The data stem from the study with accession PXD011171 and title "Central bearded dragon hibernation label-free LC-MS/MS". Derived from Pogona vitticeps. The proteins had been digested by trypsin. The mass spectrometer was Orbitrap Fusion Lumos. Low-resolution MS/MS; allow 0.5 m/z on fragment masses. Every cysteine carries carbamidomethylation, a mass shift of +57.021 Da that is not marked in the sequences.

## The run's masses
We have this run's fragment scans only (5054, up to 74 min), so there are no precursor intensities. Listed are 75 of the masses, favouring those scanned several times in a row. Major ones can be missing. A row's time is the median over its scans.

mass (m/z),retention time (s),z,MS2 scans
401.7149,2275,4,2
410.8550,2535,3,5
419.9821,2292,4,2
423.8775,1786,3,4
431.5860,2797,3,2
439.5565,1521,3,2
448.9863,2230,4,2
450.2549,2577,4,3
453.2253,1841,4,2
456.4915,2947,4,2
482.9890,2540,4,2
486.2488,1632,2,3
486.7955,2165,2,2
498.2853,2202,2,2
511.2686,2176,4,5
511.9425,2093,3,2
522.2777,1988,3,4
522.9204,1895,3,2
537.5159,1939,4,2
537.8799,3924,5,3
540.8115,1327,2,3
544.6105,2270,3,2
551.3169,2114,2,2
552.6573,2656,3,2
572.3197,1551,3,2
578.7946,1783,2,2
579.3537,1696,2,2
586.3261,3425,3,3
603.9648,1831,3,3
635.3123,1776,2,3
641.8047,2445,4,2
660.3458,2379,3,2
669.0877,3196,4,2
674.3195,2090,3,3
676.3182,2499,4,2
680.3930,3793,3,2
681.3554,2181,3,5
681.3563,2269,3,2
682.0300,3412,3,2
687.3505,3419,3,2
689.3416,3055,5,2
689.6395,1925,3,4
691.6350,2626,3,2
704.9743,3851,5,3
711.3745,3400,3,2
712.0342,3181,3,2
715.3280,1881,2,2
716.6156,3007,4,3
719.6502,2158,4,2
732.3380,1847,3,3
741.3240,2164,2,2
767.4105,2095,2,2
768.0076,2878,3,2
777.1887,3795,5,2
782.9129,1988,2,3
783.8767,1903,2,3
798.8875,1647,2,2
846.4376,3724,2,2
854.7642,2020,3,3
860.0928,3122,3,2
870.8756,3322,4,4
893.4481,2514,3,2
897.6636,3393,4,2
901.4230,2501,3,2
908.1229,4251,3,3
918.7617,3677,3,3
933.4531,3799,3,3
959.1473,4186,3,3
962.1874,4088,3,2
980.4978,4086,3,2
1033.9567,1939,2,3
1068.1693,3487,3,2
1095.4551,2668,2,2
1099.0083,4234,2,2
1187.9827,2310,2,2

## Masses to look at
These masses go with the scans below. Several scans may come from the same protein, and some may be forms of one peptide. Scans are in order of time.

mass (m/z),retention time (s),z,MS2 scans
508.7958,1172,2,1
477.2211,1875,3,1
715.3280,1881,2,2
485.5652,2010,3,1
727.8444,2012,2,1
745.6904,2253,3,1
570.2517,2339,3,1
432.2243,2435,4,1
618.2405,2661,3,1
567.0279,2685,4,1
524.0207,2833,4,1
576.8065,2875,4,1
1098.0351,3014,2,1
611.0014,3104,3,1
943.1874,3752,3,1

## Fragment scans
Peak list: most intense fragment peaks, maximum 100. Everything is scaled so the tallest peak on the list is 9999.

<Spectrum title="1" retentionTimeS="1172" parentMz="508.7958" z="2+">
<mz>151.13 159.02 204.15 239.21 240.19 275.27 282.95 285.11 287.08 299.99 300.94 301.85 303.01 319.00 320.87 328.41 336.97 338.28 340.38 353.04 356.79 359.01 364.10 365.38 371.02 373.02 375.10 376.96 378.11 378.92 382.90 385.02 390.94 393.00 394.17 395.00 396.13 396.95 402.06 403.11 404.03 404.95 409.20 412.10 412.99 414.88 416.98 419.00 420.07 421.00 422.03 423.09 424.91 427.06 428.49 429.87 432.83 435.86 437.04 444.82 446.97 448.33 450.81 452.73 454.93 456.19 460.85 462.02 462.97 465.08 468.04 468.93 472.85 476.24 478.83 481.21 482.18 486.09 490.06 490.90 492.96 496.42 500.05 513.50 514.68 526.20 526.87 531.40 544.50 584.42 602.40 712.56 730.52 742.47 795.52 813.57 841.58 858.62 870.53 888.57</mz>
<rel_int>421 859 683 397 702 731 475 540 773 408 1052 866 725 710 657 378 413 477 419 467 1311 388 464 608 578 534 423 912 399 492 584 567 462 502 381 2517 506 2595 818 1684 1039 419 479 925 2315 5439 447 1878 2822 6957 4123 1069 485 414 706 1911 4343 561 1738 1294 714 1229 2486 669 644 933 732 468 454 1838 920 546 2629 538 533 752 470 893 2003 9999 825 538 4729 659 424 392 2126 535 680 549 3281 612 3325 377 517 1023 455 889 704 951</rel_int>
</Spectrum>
Assigned peaks: 159.02: b2 | 204.15: y2 | 275.27: y3 | 287.08: b3 | 403.11: y4 | 429.87: y8++ | 486.09: b5 | 500.05: precursor-H2O++ | 531.40: y5 | 602.40: y6 | 730.52: y7 | 742.47: b7 | 813.57: b8 | 858.62: y8 | 870.53: b9
Rank 1: SAQKAQKAGK
ID confidence: high
Could also be: none close

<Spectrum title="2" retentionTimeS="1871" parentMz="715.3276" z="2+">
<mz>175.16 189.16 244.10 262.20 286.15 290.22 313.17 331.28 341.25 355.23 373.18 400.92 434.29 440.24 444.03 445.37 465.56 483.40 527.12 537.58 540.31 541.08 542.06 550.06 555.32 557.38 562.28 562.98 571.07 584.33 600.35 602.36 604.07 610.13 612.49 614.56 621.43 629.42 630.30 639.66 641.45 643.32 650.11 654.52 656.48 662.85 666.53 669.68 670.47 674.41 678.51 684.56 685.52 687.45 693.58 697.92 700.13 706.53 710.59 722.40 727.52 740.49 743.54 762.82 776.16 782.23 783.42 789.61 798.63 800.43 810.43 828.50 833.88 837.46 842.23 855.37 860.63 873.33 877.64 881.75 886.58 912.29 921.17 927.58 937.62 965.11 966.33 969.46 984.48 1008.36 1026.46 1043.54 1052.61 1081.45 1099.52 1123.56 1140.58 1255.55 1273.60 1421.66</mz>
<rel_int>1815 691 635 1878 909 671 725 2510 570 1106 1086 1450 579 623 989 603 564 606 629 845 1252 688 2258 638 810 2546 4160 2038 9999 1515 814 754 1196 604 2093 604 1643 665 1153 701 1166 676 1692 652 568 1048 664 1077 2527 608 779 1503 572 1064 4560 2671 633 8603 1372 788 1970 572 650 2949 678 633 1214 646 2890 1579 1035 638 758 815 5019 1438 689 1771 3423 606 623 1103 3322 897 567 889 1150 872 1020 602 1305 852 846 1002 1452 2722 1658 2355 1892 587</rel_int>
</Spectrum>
Assigned peaks: 175.16: y1 | 189.16: b2 | 262.20: a3 | 290.22: b3 | 313.17: y2-H2O | 331.28: y2 | 400.92: y7++ | 540.31: y4-NH3 | 557.38: y4 | 571.07: y11++ | 602.36: a7 | 621.43: y12++ | 630.30: b7 | 650.11: y13++ | 687.45: b8 | 706.53: precursor-H2O++ | 743.54: y6 | 783.42: y7-NH3 | 800.43: y7 | 855.37: b10-H2O | 873.33: b10 | 969.46: y9-NH3 | 1026.46: y10-NH3 | 1043.54: y10 | 1081.45: b12-H2O | 1099.52: b12 | 1123.56: y11-NH3 | 1140.58: y11 | 1255.55: b13
Rank 1: MGTPGGEGGEPERR
ID confidence: high
Could also be: none close

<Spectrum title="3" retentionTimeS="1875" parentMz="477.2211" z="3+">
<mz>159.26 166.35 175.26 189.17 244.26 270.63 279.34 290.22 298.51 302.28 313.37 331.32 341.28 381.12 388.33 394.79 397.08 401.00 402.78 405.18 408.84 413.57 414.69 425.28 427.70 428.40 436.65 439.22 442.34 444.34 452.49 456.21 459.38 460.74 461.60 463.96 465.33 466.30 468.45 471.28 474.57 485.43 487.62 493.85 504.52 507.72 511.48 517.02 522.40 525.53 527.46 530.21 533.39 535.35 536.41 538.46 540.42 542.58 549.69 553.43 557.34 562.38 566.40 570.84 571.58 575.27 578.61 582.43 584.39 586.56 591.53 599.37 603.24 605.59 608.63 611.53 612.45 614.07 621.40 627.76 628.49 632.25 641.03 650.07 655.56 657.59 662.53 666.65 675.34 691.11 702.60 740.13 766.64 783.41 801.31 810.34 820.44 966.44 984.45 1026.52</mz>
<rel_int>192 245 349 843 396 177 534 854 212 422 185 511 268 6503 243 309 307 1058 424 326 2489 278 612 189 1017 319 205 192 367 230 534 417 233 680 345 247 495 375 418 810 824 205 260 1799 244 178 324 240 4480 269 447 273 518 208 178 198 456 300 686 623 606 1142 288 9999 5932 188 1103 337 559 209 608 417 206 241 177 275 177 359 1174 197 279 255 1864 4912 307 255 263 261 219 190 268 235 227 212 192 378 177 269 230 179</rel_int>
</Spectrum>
Same neutral mass as scan 2, in a different charge state and at about the same time. Recurring here: scan 2's b3, y1, y2, y4, y7++, y11++, y12++ and y13++.
Assigned peaks: 175.26: y1 | 189.17: b2 | 290.22: b3 | 331.32: y2 | 381.12: y11+++ | 401.00: y7++ | 408.84: y12-H2O+++ | 444.34: b5 | 471.28: precursor-H2O+++ | 493.85: y9++ | 522.40: y10++ | 557.34: y4 | 570.84: y11++ | 621.40: y12++ | 641.03: y13-H2O++ | 650.07: y13++
Rank 1: MGTPGGEGGEPERR
ID confidence: high
Could also be: none close

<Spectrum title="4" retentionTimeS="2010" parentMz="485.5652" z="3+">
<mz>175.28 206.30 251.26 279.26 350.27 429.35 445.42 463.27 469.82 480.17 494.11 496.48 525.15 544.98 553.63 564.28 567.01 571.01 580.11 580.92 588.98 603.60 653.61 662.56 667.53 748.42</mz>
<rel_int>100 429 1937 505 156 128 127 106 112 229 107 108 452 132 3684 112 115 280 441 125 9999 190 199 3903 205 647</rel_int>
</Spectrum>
Assigned peaks: 251.26: a2 | 279.26: b2 | 553.63: y12++ or b12++ | 588.98: y13++ | 662.56: y14++ | 748.42: y8
Rank 1: MFAGGSRPSTGGSSR
ID confidence: high
Could also be: none close

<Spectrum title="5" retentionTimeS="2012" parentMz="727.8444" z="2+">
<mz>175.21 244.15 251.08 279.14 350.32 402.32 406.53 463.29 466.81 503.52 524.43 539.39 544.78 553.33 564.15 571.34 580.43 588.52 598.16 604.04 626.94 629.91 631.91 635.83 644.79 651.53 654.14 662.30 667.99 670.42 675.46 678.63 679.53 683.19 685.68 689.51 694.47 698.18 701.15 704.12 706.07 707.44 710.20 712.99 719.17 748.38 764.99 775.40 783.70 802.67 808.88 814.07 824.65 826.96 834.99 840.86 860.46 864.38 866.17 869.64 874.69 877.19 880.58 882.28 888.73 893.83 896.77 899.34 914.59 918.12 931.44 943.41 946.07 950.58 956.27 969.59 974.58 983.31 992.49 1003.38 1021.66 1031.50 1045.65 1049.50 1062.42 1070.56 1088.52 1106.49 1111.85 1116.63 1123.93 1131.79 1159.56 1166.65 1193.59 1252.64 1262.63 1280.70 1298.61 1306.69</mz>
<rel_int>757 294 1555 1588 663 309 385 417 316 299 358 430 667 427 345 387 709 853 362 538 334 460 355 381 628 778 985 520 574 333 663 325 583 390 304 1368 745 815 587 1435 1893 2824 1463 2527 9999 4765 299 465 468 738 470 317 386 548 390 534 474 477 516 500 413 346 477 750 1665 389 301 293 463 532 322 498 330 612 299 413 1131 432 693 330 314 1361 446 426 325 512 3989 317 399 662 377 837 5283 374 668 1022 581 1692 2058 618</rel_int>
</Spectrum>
Assigned peaks: 175.21: y1 | 251.08: a2 | 279.14: b2 | 350.32: b3 | 463.29: y5 | 651.53: y7 | 689.51: b7-H2O | 707.44: b7 | 719.17: precursor-H2O++ | 748.38: y8 | 974.58: b10-H2O or y10-NH3 | 992.49: b10 | 1031.50: b11-H2O or y11-NH3 | 1049.50: b11 | 1088.52: b12-H2O or y12-NH3 | 1106.49: b12 | 1159.56: y13-NH3 | 1193.59: b13 | 1252.64: a14 | 1262.63: b14-H2O | 1280.70: b14 | 1306.69: y14-NH3
Rank 1: MFAGGSRPSTGGSSR
ID confidence: high
Could also be: none close

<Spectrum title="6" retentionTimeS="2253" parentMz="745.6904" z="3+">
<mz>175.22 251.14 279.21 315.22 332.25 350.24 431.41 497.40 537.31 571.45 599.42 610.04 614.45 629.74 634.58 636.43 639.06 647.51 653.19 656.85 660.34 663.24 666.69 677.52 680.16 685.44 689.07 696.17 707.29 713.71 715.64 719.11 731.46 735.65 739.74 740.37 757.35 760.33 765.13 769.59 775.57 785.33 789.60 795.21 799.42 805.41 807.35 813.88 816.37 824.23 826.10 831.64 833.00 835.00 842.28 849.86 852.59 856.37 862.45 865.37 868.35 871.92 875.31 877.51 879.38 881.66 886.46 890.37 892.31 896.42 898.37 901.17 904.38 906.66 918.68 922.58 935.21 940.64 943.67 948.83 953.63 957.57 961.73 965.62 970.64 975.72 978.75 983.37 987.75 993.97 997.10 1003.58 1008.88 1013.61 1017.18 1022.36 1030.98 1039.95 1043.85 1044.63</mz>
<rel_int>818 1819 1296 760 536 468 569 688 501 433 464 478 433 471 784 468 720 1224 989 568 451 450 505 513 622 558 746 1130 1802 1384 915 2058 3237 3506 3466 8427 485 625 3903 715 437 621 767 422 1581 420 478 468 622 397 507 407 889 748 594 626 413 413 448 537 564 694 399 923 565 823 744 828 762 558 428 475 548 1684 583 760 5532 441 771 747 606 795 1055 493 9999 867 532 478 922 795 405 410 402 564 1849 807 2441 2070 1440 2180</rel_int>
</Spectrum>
Compared with scan 5, this peptide measures about 780.38 Da heavier. The peaks in common include that scan's b2, b3, b7 and y1.
Assigned peaks: 175.22: y1 | 251.14: a2 | 279.21: b2 | 350.24: b3 | 537.31: y5 | 636.43: y6 | 707.29: b7 | 719.11: b15++ | 739.74: precursor-H2O+++ | 765.13: y15++ | 799.42: y7 | 877.51: y17-H2O++ | 987.75: b20++ | 1030.98: b21++
Rank 1: MFAGGSRPSTGGSSRYVTSSSR
ID confidence: fairly high
Could also be: none close

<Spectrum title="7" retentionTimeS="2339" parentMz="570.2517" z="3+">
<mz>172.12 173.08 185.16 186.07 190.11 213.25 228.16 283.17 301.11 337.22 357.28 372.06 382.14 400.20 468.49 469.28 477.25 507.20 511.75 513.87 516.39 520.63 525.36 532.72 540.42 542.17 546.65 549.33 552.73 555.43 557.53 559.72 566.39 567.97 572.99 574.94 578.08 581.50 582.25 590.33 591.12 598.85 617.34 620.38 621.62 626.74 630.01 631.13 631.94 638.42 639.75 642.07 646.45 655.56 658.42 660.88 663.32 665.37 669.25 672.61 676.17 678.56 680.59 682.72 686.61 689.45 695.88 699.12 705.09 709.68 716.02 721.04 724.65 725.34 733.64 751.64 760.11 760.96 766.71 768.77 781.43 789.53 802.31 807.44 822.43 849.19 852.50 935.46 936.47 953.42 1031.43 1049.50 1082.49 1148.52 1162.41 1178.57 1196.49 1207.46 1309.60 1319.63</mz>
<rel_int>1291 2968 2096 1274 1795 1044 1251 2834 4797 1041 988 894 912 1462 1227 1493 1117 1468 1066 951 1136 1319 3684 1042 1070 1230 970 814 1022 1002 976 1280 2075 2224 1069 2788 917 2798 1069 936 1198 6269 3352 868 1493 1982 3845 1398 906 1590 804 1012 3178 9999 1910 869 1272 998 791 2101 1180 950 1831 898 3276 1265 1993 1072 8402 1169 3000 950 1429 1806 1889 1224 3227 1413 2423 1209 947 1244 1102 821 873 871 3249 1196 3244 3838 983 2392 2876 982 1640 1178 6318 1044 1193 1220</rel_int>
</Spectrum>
Assigned peaks: 173.08: b2 | 283.17: b3-H2O | 301.11: b3 | 400.20: b4 | 477.25: y8++ | 598.85: y10++ | 646.45: y11-H2O++ | 655.56: y11++ | 658.42: b12-H2O++ | 705.09: y12++ | 716.02: b13-H2O++ | 781.43: b14++ | 852.50: y7 | 953.42: y8 | 1082.49: y9 | 1196.49: y10 | 1309.60: y11
Rank 1: DGQVINETSHHDDLE
ID confidence: high
Could also be: none close

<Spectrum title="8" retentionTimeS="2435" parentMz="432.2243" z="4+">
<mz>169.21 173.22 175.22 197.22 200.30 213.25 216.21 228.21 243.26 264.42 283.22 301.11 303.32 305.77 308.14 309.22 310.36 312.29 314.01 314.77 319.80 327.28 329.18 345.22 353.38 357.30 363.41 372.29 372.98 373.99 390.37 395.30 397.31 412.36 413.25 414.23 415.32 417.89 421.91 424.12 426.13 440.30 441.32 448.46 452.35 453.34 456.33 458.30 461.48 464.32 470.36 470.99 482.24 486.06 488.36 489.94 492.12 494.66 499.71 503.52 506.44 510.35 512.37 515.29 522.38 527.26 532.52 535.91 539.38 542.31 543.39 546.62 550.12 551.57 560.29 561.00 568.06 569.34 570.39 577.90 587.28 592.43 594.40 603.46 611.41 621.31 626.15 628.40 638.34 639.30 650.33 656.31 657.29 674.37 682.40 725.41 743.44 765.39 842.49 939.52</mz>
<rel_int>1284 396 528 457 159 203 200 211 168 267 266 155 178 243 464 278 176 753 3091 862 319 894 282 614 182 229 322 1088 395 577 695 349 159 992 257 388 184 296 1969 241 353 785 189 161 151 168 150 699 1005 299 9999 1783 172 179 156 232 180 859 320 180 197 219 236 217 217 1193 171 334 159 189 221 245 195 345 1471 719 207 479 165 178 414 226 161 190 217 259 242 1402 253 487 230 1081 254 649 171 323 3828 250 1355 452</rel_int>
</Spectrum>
Assigned peaks: 175.22: y1 | 314.01: y8+++ | 327.28: b3-H2O | 345.22: b3 | 372.29: y3-H2O or y6++ | 390.37: y3 | 421.91: y7++ | 440.30: b4-H2O | 441.32: b4-H2O isotope | 458.30: b4 | 461.48: y8-H2O++ or y12+++ | 470.36: y8++ | 510.35: y4-NH3 | 569.34: b5-H2O | 570.39: b5-H2O isotope | 587.28: b5 | 611.41: y5-NH3 | 628.40: y5 | 656.31: b6-H2O | 674.37: b6 | 725.41: y6-H2O | 743.44: y6 | 842.49: y7 | 939.52: y8
Rank 1: ETNLESIPVDTHSKR
ID confidence: high
Could also be: none close

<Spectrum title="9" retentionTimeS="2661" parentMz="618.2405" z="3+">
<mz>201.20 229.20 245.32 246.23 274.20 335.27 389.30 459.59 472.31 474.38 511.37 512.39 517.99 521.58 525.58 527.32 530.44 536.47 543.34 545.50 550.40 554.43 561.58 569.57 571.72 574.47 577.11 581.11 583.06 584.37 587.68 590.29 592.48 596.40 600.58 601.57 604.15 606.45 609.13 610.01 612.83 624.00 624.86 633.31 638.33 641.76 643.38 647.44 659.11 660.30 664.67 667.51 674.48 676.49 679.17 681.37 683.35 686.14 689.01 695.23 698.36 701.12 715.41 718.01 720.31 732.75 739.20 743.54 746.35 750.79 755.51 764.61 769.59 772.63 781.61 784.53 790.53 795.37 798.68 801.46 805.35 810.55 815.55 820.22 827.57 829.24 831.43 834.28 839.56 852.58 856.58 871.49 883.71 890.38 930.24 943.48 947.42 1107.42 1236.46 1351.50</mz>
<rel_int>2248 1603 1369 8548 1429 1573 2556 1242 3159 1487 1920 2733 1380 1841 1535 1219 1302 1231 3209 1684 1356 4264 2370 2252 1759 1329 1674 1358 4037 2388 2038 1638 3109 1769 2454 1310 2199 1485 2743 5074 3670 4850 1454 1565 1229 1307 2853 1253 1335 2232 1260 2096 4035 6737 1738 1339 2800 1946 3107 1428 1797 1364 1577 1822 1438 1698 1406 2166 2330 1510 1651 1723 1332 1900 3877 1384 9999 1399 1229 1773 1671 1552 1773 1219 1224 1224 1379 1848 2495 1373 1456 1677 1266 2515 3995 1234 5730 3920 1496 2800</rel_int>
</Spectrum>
Assigned peaks: 246.23: a2 | 274.20: b2 | 335.27: y2 | 389.30: b3 | 472.31: y3 | 474.38: y8++ | 543.34: y4 | 554.43: y9++ | 590.29: b10++ | 674.48: y5 | 676.49: y11++ | 732.75: y12++ | 746.35: b6 | 790.53: y13++ | 890.38: y7 | 947.42: y8 | 1107.42: y9 | 1236.46: y10 | 1351.50: y11
Rank 1: CIDIDECGTDMAHCR
ID confidence: high
Could also be: none close

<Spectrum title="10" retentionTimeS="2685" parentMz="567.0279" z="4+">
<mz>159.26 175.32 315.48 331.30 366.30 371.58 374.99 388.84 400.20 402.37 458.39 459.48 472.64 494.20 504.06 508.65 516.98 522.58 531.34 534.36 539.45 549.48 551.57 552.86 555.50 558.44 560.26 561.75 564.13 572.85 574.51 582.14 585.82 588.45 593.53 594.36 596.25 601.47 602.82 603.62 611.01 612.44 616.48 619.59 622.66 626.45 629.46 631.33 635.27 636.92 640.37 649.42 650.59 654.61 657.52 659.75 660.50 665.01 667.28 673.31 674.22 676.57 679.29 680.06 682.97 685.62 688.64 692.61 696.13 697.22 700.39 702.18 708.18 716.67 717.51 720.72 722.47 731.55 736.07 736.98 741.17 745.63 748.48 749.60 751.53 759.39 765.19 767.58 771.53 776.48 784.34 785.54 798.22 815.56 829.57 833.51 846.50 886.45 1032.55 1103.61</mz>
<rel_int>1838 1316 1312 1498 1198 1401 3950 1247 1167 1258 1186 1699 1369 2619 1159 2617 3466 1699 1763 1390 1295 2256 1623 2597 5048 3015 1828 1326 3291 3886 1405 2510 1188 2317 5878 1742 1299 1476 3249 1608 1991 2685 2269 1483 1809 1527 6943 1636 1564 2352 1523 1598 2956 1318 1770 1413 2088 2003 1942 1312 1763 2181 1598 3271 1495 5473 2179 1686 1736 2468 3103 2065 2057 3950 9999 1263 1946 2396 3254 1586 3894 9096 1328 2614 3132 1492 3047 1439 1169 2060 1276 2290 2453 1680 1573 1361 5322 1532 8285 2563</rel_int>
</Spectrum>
Assigned peaks: 159.26: Imm-W | 315.48: b5++ | 331.30: y3 | 388.84: b6++ | 459.48: y4 | 516.98: y8++ | 531.34: b10++ | 572.85: b11-H2O++ | 582.14: b11++ | 588.45: y5 | 602.82: y10++ | 629.46: b5 | 688.64: y12++ | 717.51: y6 | 745.63: y14++ | 759.39: b6-NH3 | 776.48: b6 | 833.51: b7 | 846.50: y7 | 1032.55: y8 | 1103.61: y9
Rank 1: TQRENFGGGNTAWEEEKLAK
ID confidence: high
Could also be: none close

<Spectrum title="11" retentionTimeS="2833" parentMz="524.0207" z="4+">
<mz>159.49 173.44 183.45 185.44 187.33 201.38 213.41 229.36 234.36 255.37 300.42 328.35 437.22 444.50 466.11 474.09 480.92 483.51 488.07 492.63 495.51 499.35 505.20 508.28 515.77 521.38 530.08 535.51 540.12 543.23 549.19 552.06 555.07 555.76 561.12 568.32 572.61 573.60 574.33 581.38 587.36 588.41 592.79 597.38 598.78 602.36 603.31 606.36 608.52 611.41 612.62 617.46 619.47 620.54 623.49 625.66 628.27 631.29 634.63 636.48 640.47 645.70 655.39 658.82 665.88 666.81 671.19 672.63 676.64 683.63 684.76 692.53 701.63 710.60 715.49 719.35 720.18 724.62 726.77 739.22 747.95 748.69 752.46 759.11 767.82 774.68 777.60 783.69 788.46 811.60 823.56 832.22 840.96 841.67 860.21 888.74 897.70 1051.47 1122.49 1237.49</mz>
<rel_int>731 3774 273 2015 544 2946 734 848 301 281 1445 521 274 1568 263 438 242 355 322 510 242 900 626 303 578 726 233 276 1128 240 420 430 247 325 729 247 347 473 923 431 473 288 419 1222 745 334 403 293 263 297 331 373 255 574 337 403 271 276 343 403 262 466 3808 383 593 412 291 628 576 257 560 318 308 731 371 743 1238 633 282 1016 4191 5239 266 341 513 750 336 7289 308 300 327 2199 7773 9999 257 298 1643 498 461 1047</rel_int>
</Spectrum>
Assigned peaks: 173.44: a2 | 201.38: b2 | 234.36: y2 | 300.42: b3 | 444.50: y4 | 499.35: y14+++ or b10-H2O++ | 540.12: y10++ | 597.38: y11++ | 739.22: y14-H2O++ | 747.95: y14++ | 752.46: y7 | 783.69: y15++ | 832.22: y16-H2O++ | 840.96: y16++ | 897.70: y17++
Rank 1: SLVIDAGEDDLGRGNHPLSK
ID confidence: high
Could also be: none close

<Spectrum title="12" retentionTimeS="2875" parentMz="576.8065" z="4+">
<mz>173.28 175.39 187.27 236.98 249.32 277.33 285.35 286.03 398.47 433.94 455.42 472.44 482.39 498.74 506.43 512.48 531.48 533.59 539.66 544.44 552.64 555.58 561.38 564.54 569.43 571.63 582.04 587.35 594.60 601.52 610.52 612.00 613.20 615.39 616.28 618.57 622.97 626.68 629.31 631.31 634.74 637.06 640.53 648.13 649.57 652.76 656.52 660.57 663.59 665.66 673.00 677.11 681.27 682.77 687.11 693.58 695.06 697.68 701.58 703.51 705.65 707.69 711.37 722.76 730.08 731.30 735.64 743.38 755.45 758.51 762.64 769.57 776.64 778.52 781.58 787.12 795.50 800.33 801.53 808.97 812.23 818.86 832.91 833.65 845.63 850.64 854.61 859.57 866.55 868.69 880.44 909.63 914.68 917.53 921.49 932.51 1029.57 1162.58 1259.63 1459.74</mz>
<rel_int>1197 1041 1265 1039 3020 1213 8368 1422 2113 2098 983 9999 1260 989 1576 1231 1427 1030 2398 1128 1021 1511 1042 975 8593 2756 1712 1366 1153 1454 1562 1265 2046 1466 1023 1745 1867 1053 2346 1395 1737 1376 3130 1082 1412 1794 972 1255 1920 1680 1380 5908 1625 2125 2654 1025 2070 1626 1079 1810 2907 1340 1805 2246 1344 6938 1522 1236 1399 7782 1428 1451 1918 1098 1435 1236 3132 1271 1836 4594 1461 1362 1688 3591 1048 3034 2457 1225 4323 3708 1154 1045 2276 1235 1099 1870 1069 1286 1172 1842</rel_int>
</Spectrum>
Assigned peaks: 236.98: y4++ | 249.32: a2 | 277.33: b2 | 285.35: y5++ | 433.94: y8++ | 455.42: y4-NH3 | 472.44: y4 | 569.43: y5 | 640.53: y6 | 656.52: y12++ | 677.11: y18+++ | 731.30: y19+++ | 769.57: y7 | 833.65: b7 | 850.64: y15++ | 859.57: b15-H2O++ | 866.55: y8 | 868.69: b15++ | 914.68: y16++ | 1029.57: y9
Rank 1: IYSLKVECGPKYPEAPPTVR
ID confidence: high
Could also be: none close

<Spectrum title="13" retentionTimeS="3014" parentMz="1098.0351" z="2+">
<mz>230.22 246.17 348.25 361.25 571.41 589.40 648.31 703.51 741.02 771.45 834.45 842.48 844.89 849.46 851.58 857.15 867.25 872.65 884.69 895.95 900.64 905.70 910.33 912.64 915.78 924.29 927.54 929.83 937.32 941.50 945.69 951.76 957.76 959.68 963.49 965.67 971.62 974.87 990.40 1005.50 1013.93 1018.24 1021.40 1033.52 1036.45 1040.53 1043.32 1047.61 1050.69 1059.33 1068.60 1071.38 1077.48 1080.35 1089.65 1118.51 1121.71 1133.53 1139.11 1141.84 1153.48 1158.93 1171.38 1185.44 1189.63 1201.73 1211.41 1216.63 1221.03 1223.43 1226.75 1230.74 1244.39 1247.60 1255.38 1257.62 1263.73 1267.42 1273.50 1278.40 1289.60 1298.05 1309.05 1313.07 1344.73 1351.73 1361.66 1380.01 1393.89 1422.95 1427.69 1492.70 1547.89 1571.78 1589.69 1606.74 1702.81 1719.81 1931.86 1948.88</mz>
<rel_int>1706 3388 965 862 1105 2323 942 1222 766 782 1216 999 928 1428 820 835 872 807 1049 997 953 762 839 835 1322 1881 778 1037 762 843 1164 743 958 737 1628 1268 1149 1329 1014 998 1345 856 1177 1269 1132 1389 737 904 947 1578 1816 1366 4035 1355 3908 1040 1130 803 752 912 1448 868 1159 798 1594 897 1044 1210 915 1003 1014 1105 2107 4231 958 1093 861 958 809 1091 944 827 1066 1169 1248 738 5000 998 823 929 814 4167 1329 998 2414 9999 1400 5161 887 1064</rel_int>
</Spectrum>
Assigned peaks: 246.17: y2 | 348.25: b3 | 361.25: y3 | 571.41: b5-H2O | 589.40: b5 | 648.31: y6 | 703.51: b6 | 834.45: b7 | 849.46: y8 | 963.49: y9 | 1005.50: b9 | 1077.48: y10 | 1118.51: b10 | 1247.60: y12 | 1361.66: y13 | 1492.70: y14 | 1547.89: b14 | 1589.69: y15-NH3 | 1606.74: y15 | 1702.81: y16-NH3 | 1719.81: y16 | 1931.86: b18-H2O or y18-NH3 | 1948.88: y18
Rank 1: FVTKINMNGINNSNGMVDAR
ID confidence: high
Could also be: none close

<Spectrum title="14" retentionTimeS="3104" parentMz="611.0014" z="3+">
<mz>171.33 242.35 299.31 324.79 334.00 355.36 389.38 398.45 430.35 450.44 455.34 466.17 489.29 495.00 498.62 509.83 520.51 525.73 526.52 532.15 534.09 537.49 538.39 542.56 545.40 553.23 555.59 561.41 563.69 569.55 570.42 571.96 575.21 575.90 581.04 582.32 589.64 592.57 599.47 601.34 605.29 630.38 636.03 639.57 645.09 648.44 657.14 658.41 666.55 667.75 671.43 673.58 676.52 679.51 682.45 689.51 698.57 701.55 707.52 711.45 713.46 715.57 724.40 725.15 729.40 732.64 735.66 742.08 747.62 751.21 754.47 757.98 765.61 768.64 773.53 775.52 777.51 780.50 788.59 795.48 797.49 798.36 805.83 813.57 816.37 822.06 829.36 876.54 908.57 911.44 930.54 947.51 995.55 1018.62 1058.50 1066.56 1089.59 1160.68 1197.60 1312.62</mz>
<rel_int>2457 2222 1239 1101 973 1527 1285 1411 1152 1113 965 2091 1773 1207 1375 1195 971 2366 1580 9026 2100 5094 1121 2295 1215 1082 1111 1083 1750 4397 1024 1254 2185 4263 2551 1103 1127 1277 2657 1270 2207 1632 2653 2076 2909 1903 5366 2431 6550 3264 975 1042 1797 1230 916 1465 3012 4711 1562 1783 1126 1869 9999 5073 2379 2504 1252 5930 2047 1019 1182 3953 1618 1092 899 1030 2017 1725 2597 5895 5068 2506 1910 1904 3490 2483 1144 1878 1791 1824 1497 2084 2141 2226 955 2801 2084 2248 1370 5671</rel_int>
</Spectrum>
Assigned peaks: 430.35: b4 or y13+++ | 509.83: y10++ | 545.40: y11++ | 569.55: b12-H2O++ | 581.04: y12++ | 605.29: precursor-H2O+++ | 645.09: y13++ | 658.41: y6-H2O | 671.43: b6 | 676.52: y6 | 701.55: y14++ | 724.40: b7-H2O | 729.40: y7-H2O | 735.66: b15++ | 747.62: y7 | 757.98: y15++ | 795.48: b8-H2O | 822.06: y16++ | 876.54: y8 | 947.51: y9 | 1018.62: y10 | 1089.59: y11 | 1160.68: y12
Rank 1: STQLLQAAAAEASLNKSK
ID confidence: high
Could also be: none close

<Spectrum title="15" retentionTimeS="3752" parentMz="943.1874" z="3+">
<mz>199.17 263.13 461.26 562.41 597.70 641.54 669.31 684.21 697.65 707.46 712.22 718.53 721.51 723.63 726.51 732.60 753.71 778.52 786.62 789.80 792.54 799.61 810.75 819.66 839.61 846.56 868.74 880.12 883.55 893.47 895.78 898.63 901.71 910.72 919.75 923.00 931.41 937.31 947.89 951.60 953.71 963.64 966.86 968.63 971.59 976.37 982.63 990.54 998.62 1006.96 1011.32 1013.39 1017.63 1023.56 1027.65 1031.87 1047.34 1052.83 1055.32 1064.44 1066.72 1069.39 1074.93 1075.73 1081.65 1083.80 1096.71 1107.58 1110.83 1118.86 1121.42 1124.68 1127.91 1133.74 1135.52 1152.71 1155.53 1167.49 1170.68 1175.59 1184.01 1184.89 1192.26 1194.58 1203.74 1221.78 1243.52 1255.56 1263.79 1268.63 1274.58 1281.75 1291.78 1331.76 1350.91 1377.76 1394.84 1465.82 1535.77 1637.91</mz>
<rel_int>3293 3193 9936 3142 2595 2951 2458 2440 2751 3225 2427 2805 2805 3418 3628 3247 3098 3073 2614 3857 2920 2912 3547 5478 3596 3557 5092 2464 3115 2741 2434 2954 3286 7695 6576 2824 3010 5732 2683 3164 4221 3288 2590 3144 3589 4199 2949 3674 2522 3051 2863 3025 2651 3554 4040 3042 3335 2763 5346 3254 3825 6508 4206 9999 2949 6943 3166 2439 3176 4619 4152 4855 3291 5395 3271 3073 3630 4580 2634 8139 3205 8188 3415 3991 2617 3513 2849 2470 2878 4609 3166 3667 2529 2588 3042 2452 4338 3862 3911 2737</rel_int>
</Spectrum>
Assigned peaks: 263.13: y2 | 461.26: y4 | 562.41: y5 | 641.54: b11++ | 726.51: b6 | 819.66: b15++ | 839.61: b7 | 919.75: b17++ | 937.31: precursor-H2O+++ | 953.71: b8 | 976.37: b18++ | 990.54: y9 | 1081.65: b9 | 1133.74: b21++ | 1194.58: b10 | 1263.79: b11-H2O | 1281.75: b11 | 1377.76: b12-NH3 | 1394.84: b12 | 1465.82: b13 | 1637.91: b15
Rank 1: IKELNQINKLSIAGDVTLESVTPTMI
ID confidence: high
Could also be: none close

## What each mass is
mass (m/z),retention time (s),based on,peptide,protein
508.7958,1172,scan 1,SAQKAQKAGK,EEF1A2
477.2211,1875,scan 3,MGTPGGEGGEPERR,LASP1
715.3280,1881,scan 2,MGTPGGEGGEPERR,LASP1
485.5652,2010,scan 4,MFAGGSRPSTGGSSR,VIM
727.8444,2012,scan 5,MFAGGSRPSTGGSSR,VIM
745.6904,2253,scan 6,MFAGGSRPSTGGSSRYVTSSSR,VIM
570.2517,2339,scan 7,DGQVINETSHHDDLE,VIM
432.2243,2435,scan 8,ETNLESIPVDTHSKR,VIM
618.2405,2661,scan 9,CIDIDECGTDMAHCR,CRELD1
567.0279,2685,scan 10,TQRENFGGGNTAWEEEKLAK,CRELD1
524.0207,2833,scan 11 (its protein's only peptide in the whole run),SLVIDAGEDDLGRGNHPLSK,CCS (rests on one peptide)
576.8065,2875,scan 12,IYSLKVECGPKYPEAPPTVR,UBE2V2
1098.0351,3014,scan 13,FVTKINMNGINNSNGMVDAR,UBE2V2
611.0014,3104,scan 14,STQLLQAAAAEASLNKSK,AAK1
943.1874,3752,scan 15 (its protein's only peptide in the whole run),IKELNQINKLSIAGDVTLESVTPTMI,LGALS3 (rests on one peptide)

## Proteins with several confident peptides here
- Scans 4, 5, 6, 7 and 8: 4 peptides of Vimentin (VIM, A0A6J0UNM8). These scans cover residues 14-35, 424-438 and 449-463 of its 463 residues.
- Scans 9 and 10: 2 peptides of protein disulfide-isomerase (CRELD1, A0A6J0TS20). These scans cover residues 58-77 and 238-252 of its 421 residues.
- Scans 12 and 13: 2 peptides of Ubiquitin-conjugating enzyme E2 variant 2 isoform X1 (UBE2V2, A0A6J0THV6). These scans cover residues 61-100 of its 144 residues.